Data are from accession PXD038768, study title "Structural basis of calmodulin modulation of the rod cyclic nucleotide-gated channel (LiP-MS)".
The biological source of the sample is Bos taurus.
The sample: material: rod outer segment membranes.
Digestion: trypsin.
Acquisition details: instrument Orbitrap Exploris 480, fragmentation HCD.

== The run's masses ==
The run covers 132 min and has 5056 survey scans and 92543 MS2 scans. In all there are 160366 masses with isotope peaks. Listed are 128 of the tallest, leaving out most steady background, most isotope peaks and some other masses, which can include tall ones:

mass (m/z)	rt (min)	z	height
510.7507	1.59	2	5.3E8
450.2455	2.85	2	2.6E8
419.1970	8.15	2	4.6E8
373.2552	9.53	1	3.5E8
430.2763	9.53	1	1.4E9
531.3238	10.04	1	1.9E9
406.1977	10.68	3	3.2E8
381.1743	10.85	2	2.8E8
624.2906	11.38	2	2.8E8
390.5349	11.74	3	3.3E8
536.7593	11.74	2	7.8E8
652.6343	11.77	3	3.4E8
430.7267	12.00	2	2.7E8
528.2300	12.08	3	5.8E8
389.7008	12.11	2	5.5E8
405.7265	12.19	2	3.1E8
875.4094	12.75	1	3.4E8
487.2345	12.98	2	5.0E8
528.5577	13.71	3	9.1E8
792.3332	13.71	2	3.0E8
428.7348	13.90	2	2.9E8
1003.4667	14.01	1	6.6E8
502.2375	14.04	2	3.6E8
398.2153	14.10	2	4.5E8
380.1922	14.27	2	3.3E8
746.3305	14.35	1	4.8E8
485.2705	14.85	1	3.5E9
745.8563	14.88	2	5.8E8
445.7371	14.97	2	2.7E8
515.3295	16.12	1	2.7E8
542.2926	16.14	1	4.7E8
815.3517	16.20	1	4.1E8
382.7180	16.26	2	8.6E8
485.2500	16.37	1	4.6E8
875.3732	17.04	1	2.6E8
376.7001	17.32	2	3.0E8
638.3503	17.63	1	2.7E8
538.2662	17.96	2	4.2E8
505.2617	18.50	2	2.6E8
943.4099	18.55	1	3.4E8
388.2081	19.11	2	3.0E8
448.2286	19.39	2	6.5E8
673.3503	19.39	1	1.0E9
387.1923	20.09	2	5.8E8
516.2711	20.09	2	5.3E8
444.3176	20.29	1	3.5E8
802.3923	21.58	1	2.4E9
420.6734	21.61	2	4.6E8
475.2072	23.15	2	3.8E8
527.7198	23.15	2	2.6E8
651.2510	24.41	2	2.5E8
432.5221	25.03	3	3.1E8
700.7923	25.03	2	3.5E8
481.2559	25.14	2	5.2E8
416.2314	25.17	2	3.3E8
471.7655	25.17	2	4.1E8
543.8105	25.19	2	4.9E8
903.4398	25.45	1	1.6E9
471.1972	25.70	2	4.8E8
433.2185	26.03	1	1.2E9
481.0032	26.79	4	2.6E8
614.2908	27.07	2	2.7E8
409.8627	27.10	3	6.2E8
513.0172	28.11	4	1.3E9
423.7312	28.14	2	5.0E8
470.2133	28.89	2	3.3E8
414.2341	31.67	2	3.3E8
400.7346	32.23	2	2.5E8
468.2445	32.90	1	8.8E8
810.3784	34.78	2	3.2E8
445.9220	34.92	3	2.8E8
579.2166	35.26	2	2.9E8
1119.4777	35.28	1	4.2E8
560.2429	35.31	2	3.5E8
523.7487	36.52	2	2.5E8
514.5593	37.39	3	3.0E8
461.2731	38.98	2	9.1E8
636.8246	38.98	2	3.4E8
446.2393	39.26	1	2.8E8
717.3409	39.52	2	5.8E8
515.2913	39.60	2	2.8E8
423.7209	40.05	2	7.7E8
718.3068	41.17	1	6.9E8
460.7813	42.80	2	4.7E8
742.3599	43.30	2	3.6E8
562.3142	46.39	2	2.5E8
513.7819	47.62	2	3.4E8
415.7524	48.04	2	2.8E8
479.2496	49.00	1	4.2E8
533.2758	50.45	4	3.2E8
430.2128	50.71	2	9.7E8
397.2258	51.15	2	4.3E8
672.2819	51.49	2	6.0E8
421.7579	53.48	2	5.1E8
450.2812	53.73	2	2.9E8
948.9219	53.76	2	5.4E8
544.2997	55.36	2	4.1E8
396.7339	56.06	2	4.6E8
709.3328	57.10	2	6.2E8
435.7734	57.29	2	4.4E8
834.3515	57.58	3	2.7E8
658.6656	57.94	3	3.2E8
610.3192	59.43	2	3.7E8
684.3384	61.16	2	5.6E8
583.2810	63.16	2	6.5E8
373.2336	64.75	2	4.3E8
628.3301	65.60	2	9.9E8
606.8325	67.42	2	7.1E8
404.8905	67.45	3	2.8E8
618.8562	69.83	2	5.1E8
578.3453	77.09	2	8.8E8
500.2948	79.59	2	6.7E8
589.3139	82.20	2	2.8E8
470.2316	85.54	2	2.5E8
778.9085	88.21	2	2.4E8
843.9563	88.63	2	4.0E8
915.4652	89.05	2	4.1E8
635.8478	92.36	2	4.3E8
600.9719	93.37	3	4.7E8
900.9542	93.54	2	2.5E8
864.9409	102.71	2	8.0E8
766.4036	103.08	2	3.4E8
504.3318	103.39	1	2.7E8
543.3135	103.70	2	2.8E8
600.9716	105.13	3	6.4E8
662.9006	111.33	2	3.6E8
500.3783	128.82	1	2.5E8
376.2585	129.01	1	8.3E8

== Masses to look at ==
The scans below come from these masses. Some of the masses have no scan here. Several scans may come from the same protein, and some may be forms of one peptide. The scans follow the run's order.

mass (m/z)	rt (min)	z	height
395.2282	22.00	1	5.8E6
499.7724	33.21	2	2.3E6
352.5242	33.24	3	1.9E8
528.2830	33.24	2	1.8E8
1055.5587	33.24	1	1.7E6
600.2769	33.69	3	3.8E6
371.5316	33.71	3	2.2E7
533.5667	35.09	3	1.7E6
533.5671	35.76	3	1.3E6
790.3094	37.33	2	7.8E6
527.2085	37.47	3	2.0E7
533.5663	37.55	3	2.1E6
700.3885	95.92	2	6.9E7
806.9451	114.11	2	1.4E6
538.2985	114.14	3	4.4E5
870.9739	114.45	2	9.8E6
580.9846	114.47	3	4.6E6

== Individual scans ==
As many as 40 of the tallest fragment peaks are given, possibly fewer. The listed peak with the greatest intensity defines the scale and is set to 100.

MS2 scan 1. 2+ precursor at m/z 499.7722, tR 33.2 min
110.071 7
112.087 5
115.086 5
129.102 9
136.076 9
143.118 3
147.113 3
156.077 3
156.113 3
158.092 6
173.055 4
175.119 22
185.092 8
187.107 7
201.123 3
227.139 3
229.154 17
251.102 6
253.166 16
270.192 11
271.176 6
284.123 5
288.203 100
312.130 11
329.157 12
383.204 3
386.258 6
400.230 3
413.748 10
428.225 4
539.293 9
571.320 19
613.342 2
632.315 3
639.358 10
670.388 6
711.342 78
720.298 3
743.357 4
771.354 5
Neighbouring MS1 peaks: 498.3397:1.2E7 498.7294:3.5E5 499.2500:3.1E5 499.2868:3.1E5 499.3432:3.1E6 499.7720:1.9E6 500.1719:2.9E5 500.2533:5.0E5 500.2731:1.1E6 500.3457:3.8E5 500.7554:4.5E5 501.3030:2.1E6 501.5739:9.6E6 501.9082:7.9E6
Top candidate: GDRVPADLR (0.50) / GDRVPADIR (0.50)
From: Sodium/potassium-transporting ATPase subunit alpha (ATP1A3, A0A3Q1N346) (or a close relative)
Annotated peaks (first sequence): R-NH3 immonium 112.087 | y1-NH3+ 158.092 | b2+ 173.055 | y1+ 175.119 | y2-H2O+ 270.192 | y2-NH3+ 271.176 | int PAD 284.123 | y2+ 288.203 | b3-NH3+ 312.130 | b3+ 329.157 | a4+ 400.230 | y7++ 413.748 | b4+ 428.225 | y5+ 571.320 | y6+ 670.388 | b7+ 711.342

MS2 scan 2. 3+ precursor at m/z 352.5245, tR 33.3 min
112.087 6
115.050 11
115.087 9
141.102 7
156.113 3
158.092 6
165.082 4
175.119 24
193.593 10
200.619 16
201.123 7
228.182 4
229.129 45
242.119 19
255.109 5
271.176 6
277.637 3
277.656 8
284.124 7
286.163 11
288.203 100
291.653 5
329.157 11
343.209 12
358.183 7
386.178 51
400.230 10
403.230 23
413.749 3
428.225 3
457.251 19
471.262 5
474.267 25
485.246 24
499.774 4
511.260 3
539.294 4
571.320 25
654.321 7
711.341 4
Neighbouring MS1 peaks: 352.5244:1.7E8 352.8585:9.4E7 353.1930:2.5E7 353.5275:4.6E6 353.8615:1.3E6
Top candidate: GGDRVPADLR (0.85) / GGDRVPADIR (0.15)
From: Sodium/potassium-transporting ATPase subunit alpha (ATP1A3, A0A3Q1N346)
Annotated peaks (first sequence): R-NH3 immonium 112.087 | b2+ 115.050 | y1-NH3+ 158.092 | y1+ 175.119 | b4++ 193.593 | y2-NH3+ 271.176 | int PAD 284.124 | y5++ 286.163 | y2+ 288.203 | b6++ 291.653 | int GDR 329.157 | a4+ 358.183 | b4+ 386.178 | y3+ 403.230 | y7++ 413.749 | int GDRV 428.225 | a5+ 457.251 | y8++ 471.262 | y4+ 474.267 | b5+ 485.246 | y9++ 499.774 | y5+ 571.320

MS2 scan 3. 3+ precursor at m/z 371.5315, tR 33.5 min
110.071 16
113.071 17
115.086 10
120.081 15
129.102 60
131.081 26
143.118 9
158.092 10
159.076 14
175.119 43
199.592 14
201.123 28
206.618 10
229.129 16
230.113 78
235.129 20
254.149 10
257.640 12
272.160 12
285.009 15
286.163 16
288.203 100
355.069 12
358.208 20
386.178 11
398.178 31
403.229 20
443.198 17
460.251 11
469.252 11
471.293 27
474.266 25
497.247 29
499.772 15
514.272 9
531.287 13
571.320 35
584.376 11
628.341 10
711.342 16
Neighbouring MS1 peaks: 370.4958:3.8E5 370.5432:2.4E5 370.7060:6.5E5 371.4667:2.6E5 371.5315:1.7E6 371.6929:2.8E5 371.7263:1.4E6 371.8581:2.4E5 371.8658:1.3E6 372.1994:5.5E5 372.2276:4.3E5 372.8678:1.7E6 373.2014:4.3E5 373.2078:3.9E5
Against scan 2, this peptide measures about 57.02 Da heavier. Shared peaks include that scan's y1+, y2+, y3+, y4+, y5+, y5++ and y9++. Shifted by that mass: that scan's b4+ to 443.198.
Top candidate: [+57.0215]-GGDRVPADLR (0.65) / another sequence or form (0.35)
From: Sodium/potassium-transporting ATPase subunit alpha (ATP1A3, A0A3Q1N346), if the peptide is right
Annotated peaks: y1-NH3+ 158.092 | y1+ 175.119 | y5++ 286.163 | y2+ 288.203 | y3+ 403.229 | b4+ 443.198 | y4+ 474.266 | y9++ 499.772 | y5+ 571.320

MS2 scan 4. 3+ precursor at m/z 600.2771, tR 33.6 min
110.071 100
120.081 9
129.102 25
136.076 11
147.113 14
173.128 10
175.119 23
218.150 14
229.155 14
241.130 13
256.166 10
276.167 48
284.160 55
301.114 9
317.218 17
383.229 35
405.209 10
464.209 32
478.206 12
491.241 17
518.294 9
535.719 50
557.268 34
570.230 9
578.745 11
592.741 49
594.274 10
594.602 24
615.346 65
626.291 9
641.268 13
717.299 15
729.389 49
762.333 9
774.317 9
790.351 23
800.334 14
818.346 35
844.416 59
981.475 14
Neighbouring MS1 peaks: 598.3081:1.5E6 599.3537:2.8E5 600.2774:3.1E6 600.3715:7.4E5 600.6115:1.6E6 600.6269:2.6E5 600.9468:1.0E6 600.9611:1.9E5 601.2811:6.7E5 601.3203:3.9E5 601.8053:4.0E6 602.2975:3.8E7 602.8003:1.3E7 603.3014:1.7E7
Top candidate: TRSPDC[+57.0215]THDNPLETR (0.99)
From: Sodium/potassium-transporting ATPase subunit alpha (ATP1A3, A0A3Q1N346)
Annotated peaks: H immonium 110.071 | y1+ 175.119 | b2-NH3+ 241.130 | y2+ 276.167 | y3+ 405.209 | b8++ 478.206 | y8++ 491.241 | y4+ 518.294 | b9++ 535.719 | b5+ 557.268 | b10++ 592.741 | prec-H2O+++ 594.274 | prec-NH3+++ 594.602 | y5+ 615.346 | b11++ 641.268 | b6+ 717.299 | y6+ 729.389 | b13++ 762.333 | a7+ 790.351 | b7-H2O+ 800.334 | b7+ 818.346 | y7+ 844.416 | y8+ 981.475

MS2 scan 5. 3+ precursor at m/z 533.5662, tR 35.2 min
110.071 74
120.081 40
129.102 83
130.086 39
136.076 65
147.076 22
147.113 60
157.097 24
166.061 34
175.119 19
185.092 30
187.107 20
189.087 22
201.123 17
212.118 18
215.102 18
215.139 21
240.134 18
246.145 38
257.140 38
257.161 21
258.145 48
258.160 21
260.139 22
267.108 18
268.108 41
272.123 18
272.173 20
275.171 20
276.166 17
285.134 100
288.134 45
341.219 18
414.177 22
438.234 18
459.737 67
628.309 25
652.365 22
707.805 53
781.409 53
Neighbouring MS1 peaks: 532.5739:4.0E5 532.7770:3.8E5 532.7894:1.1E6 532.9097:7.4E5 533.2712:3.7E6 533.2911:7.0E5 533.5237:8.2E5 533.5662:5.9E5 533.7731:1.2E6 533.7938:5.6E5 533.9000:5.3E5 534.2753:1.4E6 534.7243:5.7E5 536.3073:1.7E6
Top candidate: SPDC[+57.0215]TH[+57.0215]DNPLETR (0.25) / another sequence or form (0.75)
From: Sodium/potassium-transporting ATPase subunit alpha (ATP1A3, A0A3Q1N346), if the peptide is right
Annotated peaks: H immonium 110.071 | a2+ 157.097 | y1+ 175.119 | b2+ 185.092 | y2-H2O+ 258.160 | a3+ 272.123 | y2+ 276.166 | y11++ 707.805

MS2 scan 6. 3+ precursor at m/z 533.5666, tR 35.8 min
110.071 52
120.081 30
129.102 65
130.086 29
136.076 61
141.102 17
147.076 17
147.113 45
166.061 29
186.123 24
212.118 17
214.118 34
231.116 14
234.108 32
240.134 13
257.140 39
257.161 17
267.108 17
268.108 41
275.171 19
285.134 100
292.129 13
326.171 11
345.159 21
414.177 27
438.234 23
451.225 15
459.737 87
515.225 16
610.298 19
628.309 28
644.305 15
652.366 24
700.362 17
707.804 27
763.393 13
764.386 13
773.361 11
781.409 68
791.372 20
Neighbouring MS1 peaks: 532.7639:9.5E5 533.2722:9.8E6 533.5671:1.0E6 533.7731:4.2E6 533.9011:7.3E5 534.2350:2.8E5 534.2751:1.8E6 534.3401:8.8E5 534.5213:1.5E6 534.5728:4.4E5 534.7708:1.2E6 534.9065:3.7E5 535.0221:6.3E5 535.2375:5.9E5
Top candidate: SPDC[+57.0215]TH[+57.0215]DNPLETR (0.25) / another sequence or form (0.75)
From: Sodium/potassium-transporting ATPase subunit alpha (ATP1A3, A0A3Q1N346), if the peptide is right
Annotated peaks: H immonium 110.071 | y11++ 707.804

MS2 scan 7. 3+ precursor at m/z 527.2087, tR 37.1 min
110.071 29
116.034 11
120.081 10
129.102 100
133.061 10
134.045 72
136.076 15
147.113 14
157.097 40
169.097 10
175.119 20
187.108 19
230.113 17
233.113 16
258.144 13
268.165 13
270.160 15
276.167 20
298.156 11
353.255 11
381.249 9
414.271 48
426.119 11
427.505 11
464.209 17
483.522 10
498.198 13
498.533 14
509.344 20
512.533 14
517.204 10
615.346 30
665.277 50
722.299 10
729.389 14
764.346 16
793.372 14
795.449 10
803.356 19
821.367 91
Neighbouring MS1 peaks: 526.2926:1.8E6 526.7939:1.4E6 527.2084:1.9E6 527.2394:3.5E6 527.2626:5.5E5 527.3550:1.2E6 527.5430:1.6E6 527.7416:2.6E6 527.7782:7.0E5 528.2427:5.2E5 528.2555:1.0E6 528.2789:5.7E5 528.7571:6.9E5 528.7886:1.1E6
Top candidate: SPDC[+57.0215]THDNPLETR with a calcium ion in place of two protons (+37.947 Da) (unlocalised) (0.40) / another sequence or form (0.60)
From: Sodium/potassium-transporting ATPase subunit alpha (ATP1A3, A0A3Q1N346), if the peptide is right
Annotated peaks: H immonium 110.071 | a2+ 157.097 | y1+ 175.119 | y2+ 276.167 | b7++ 426.119 | y12+++ 498.198 | y12+++ iso1 498.533 | y5+ 615.346 | y6+ 729.389

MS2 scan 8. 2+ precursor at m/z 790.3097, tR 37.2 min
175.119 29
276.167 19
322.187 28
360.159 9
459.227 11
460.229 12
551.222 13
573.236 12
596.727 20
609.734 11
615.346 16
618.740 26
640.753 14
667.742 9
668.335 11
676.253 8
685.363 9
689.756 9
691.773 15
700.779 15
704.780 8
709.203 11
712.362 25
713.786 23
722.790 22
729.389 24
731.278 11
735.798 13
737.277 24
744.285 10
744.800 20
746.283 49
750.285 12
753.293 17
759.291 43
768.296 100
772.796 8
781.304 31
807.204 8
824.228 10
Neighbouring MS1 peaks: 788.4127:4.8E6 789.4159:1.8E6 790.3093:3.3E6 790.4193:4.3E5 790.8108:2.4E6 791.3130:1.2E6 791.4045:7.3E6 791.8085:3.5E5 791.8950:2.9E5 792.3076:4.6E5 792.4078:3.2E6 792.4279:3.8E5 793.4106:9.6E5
Top candidate: SPDC[+57.0215]THDNPLETR, carrying a calcium ion in place of two protons (+37.947 Da) at an undetermined site (0.40) / another sequence or form (0.60)
From: Sodium/potassium-transporting ATPase subunit alpha (ATP1A3, A0A3Q1N346), if the peptide is right
Annotated peaks: y1+ 175.119 | y2+ 276.167 | y5+ 615.346 | y10++ 640.753 | y11-NH3++ 689.756 | y6-NH3+ 712.362 | y6+ 729.389 | prec-H2O++ 781.304

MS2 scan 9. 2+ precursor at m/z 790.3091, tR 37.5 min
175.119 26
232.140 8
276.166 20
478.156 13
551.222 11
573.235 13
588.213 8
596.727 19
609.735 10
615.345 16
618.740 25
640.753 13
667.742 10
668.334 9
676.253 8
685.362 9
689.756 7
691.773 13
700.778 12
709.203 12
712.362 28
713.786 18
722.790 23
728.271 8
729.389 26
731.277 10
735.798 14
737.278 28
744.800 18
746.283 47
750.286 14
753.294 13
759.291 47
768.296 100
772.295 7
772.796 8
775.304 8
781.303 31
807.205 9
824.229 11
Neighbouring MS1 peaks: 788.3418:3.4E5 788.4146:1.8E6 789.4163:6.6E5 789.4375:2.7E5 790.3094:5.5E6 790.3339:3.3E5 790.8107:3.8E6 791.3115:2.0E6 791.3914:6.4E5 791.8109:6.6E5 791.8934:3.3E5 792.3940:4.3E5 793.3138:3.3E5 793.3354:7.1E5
Against scan 4, this peptide measures about 219.21 Da lighter. Shared peaks include scan 4's y1+, y2+, y5+ and y6+.
Top candidate: SPDC[+57.0215]THDNPLETR + a calcium ion in place of two protons (+37.947 Da) (site open) (0.90)
From: Sodium/potassium-transporting ATPase subunit alpha (ATP1A3, A0A3Q1N346)
Annotated peaks: y1+ 175.119 | y2+ 276.166 | b10++ 588.213 | y5+ 615.345 | y10++ 640.753 | y11-NH3++ 689.756 | y6-NH3+ 712.362 | y6+ 729.389 | prec-H2O++ 781.303

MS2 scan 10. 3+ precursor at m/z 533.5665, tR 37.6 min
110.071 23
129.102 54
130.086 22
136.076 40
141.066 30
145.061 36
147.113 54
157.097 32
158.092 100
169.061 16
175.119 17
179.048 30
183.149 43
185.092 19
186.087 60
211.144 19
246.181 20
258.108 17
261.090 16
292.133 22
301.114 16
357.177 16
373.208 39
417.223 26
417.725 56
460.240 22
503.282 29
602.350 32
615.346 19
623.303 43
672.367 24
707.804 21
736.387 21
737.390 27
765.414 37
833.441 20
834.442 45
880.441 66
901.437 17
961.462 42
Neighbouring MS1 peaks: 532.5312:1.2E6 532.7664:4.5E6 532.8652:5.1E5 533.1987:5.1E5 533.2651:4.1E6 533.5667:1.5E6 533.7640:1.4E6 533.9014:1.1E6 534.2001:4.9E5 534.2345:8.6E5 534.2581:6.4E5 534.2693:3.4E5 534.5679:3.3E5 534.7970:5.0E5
Top candidate: SPDC[+57.0215]THDNPLE[+57.0215]TR (0.15) / SPDC[+57.0215]THD[+57.0215]NPLETR (0.15) / another sequence or form (0.70)
From: Sodium/potassium-transporting ATPase subunit alpha (ATP1A3, A0A3Q1N346), if the peptide is right
Annotated peaks (first sequence): H immonium 110.071 | a2+ 157.097 | y1-NH3+ 158.092 | y1+ 175.119 | b2+ 185.092 | y5+ 672.367 | y11++ 707.804 | y7+ 901.437

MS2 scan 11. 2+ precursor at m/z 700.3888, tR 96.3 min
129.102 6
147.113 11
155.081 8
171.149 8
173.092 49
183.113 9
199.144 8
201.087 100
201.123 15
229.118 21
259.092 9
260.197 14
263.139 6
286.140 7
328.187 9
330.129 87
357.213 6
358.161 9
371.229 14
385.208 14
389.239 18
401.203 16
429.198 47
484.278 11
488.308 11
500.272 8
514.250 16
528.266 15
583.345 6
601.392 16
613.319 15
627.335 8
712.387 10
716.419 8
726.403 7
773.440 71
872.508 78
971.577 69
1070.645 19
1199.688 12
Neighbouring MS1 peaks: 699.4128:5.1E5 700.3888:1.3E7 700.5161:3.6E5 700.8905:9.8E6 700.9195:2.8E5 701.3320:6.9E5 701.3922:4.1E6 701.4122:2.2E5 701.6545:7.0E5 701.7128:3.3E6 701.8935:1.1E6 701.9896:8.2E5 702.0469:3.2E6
Top candidate: AEEVVVGDLVEIK (0.99)
From: Sodium/potassium-transporting ATPase subunit alpha (ATP1A3, A0A3Q1N346)
Annotated peaks: y1-H2O+ 129.102 | y1+ 147.113 | int VV-CO 171.149 | a2+ 173.092 | int VV 199.144 | b2+ 201.087 | int EV-CO 201.123 | int EV 229.118 | int EE 259.092 | y2+ 260.197 | int GDL 286.140 | int EVV 328.187 | b3+ 330.129 | int EEV 358.161 | y3-H2O+ 371.229 | int VGDL 385.208 | y3+ 389.239 | a4+ 401.203 | b4+ 429.198 | y4+ 488.308 | a5+ 500.272 | b5+ 528.266 | y5+ 601.392 | b6+ 627.335 | y6+ 716.419 | y7+ 773.440 | y8+ 872.508 | y9+ 971.577 | y10+ 1070.645 | y11+ 1199.688

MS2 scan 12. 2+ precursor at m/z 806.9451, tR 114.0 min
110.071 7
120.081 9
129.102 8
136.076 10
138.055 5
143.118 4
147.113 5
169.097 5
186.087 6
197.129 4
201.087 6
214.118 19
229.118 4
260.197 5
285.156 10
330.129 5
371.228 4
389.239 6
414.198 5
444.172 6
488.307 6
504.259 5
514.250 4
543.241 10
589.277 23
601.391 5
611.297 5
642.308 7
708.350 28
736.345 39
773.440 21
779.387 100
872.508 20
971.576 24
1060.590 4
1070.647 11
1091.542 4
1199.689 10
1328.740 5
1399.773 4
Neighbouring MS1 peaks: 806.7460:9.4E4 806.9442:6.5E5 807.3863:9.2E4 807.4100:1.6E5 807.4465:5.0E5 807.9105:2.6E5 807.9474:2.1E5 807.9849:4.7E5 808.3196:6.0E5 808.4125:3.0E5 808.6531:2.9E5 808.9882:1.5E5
Against scan 11, the neutral mass is about 213.11 Da heavier. Shared peaks include that scan's y3+, y4+, y5+, y7+, y8+, y9+, y10+ and y11+. Shifted by that mass: that scan's b2+ to 414.198 (b4+ here), b3+ to 543.241 (b5+ here), b4+ to 642.308 (b6+ here).
Top candidate: VNAEEVVVGDLVEIK (0.99)
From: Sodium/potassium-transporting ATPase subunit alpha (ATP1A3, A0A3Q1N346)
Annotated peaks: y1-H2O+ 129.102 | y1+ 147.113 | b2+ 214.118 | y2+ 260.197 | b3+ 285.156 | int AEE 330.129 | y3-H2O+ 371.228 | y3+ 389.239 | b4+ 414.198 | int NAEE 444.172 | y4+ 488.307 | b5+ 543.241 | y5+ 601.391 | b6+ 642.308 | y7+ 773.440 | y8+ 872.508 | y9+ 971.576 | y10+ 1070.647 | y11+ 1199.689 | y12+ 1328.740 | y13+ 1399.773

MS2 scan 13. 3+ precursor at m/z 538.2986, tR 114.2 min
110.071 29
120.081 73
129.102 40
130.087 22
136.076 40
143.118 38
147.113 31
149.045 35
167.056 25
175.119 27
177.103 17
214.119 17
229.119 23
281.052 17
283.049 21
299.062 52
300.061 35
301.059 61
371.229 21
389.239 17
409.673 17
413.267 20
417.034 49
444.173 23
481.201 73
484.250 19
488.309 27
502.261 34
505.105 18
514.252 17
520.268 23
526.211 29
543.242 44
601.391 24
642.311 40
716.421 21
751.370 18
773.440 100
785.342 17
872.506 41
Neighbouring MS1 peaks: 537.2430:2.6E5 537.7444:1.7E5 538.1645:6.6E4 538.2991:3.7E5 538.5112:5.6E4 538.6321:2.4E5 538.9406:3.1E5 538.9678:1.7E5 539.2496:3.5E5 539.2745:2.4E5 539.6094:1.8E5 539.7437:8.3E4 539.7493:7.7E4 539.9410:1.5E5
Same neutral mass as scan 12, at another charge and at about the same time. Recurring here: scan 12's b5+, b6+, y1+, y3+, y4+, y5+, y7+ and y8+.
Top candidate: VNAEEVVVGDLVEIK (0.99)
From: Sodium/potassium-transporting ATPase subunit alpha (ATP1A3, A0A3Q1N346)
Annotated peaks: y1-H2O+ 129.102 | y1-NH3+ 130.087 | y1+ 147.113 | b2+ 214.119 | y3-H2O+ 371.229 | y3+ 389.239 | int NAEE 444.173 | y4+ 488.309 | b5-NH3+ 526.211 | b5+ 543.242 | y5+ 601.391 | b6+ 642.311 | y6+ 716.421 | y7+ 773.440 | y8+ 872.506

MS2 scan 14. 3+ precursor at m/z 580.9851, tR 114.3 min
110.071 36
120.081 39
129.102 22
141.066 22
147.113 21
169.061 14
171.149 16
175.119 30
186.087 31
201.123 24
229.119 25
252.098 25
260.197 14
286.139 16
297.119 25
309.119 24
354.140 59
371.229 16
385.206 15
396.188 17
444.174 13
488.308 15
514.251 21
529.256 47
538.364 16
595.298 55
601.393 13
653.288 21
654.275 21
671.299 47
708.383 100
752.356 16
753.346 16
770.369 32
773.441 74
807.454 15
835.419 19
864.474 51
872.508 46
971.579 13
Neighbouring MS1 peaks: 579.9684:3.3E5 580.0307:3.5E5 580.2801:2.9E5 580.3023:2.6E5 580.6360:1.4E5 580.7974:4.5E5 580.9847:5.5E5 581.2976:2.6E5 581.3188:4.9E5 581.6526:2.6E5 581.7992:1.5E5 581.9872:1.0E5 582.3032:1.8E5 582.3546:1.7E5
Against scan 12, this peptide measures about 128.06 Da heavier. Recurring here: scan 12's y1+, y2+, y4+, y5+, y7+, y8+ and y9+. Shifted by that mass: scan 12's b5+ to 671.299 (b6+ here), b6+ to 770.369 (b7+ here).
Top candidate: QVNAEEVVVGDLVEIK (0.99)
From: Sodium/potassium-transporting ATPase subunit alpha (ATP1A3, A0A3Q1N346)
Annotated peaks: y1-H2O+ 129.102 | y1+ 147.113 | y2+ 260.197 | int GDL 286.139 | y3-H2O+ 371.229 | int VGDL 385.206 | b4-NH3+ 396.188 | int NAEE 444.174 | y4+ 488.308 | y5+ 601.393 | b6-H2O+ 653.288 | b6-NH3+ 654.275 | b6+ 671.299 | b7-H2O+ 752.356 | b7-NH3+ 753.346 | b7+ 770.369 | y7+ 773.441 | y8+ 872.508 | y9+ 971.579

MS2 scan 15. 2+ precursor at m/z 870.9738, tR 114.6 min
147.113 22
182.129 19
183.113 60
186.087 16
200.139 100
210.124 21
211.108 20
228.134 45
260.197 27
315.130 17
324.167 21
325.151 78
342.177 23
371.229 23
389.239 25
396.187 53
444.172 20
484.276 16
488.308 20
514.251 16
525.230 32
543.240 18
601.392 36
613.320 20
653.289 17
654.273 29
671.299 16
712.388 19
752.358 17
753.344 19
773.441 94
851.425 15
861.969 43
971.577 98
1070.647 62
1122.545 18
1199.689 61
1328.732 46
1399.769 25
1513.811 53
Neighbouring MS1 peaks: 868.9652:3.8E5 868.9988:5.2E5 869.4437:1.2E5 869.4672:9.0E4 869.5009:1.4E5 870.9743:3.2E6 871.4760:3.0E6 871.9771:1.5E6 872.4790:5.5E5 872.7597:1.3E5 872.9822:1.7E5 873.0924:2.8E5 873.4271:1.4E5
The same neutral mass as scan 14, at another charge and at about the same time. Shared peaks include scan 14's b6+, y1+, y2+, y4+, y5+, y7+ and y9+.
Top candidate: QVNAEEVVVGDLVEIK (0.99)
From: Sodium/potassium-transporting ATPase subunit alpha (ATP1A3, A0A3Q1N346)
Annotated peaks: y1+ 147.113 | int NA 186.087 | a2+ 200.139 | b2-H2O+ 210.124 | b2-NH3+ 211.108 | b2+ 228.134 | y2+ 260.197 | int NAE 315.130 | b3-H2O+ 324.167 | b3-NH3+ 325.151 | b3+ 342.177 | y3-H2O+ 371.229 | y3+ 389.239 | b4-NH3+ 396.187 | int NAEE 444.172 | y4+ 488.308 | b5-NH3+ 525.230 | y5+ 601.392 | b6-H2O+ 653.289 | b6-NH3+ 654.273 | b6+ 671.299 | b7-H2O+ 752.358 | b7-NH3+ 753.344 | y7+ 773.441 | b8-H2O+ 851.425 | prec-H2O++ 861.969 | y9+ 971.577 | y10+ 1070.647 | b11-H2O+ 1122.545 | y11+ 1199.689 | y12+ 1328.732 | y13+ 1399.769 | y14+ 1513.811

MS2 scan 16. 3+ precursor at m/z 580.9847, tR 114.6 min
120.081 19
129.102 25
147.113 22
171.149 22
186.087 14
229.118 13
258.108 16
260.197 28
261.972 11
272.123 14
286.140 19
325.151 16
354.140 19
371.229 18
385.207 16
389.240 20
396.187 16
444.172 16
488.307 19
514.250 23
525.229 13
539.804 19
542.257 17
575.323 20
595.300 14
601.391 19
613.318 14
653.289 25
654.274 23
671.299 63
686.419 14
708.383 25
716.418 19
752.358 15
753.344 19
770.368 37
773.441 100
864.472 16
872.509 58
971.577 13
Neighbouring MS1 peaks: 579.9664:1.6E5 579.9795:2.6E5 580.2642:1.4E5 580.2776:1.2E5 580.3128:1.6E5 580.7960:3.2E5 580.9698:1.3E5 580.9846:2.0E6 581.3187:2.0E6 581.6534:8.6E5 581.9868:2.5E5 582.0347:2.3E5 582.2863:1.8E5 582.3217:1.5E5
Same neutral mass as scan 15, at another charge and at about the same time. The peaks in common include that scan's b6+, y1+, y2+, y3+, y4+, y5+, y7+ and y9+.
Top candidate: QVNAEEVVVGDLVEIK (0.99)
From: Sodium/potassium-transporting ATPase subunit alpha (ATP1A3, A0A3Q1N346)
Annotated peaks: y1-H2O+ 129.102 | y1+ 147.113 | int NA 186.087 | int EV 229.118 | y2+ 260.197 | int VGD 272.123 | int GDL 286.140 | b3-NH3+ 325.151 | y3-H2O+ 371.229 | int VGDL 385.207 | y3+ 389.240 | b4-NH3+ 396.187 | int NAEE 444.172 | y4+ 488.307 | b5-NH3+ 525.229 | b5+ 542.257 | y5+ 601.391 | b6-H2O+ 653.289 | b6-NH3+ 654.274 | b6+ 671.299 | y6+ 716.418 | b7-H2O+ 752.358 | b7-NH3+ 753.344 | b7+ 770.368 | y7+ 773.441 | y8+ 872.509 | y9+ 971.577

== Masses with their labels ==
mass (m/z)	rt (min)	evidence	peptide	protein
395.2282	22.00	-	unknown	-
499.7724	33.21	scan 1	GDRVPADLR (I or L uncertain)	ATP1A3 (or a close relative)
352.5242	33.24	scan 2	GGDRVPADLR	ATP1A3
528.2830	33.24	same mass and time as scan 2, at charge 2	GGDRVPADLR	ATP1A3
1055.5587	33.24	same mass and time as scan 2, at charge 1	GGDRVPADLR	ATP1A3
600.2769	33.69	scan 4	TRSPDC[+57.0215]THDNPLETR	ATP1A3
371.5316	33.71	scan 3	[+57.0215]-GGDRVPADLR (uncertain)	ATP1A3, if the peptide is right
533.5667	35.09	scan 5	SPDC[+57.0215]TH[+57.0215]DNPLETR (only a guess)	ATP1A3, if the peptide is right
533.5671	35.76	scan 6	SPDC[+57.0215]TH[+57.0215]DNPLETR (only a guess)	ATP1A3, if the peptide is right
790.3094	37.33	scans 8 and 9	SPDC[+57.0215]THDNPLETR plus a calcium ion in place of two protons (+37.947 Da), site not determined	ATP1A3
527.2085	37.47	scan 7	SPDC[+57.0215]THDNPLETR + a calcium ion in place of two protons (+37.947 Da) (site open) (only a guess)	ATP1A3, if the peptide is right
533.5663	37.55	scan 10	SPDC[+57.0215]THDNPLE[+57.0215]TR (only a guess)	ATP1A3, if the peptide is right
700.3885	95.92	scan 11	AEEVVVGDLVEIK	ATP1A3
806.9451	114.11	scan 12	VNAEEVVVGDLVEIK	ATP1A3
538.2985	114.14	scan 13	VNAEEVVVGDLVEIK	ATP1A3
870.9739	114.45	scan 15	QVNAEEVVVGDLVEIK	ATP1A3
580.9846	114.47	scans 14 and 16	QVNAEEVVVGDLVEIK	ATP1A3

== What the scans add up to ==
- Scans 1, 2, 4, 9, 11, 12, 13, 14, 15 and 16: 7 peptides of Sodium/potassium-transporting ATPase subunit alpha (ATP1A3, A0A3Q1N346). These scans cover residues 170-195 and 217-231 of its 1014 residues. 1 of the peptides could also come from a close relative. Scans 3, 5, 6, 7, 8 and 10 may belong here too.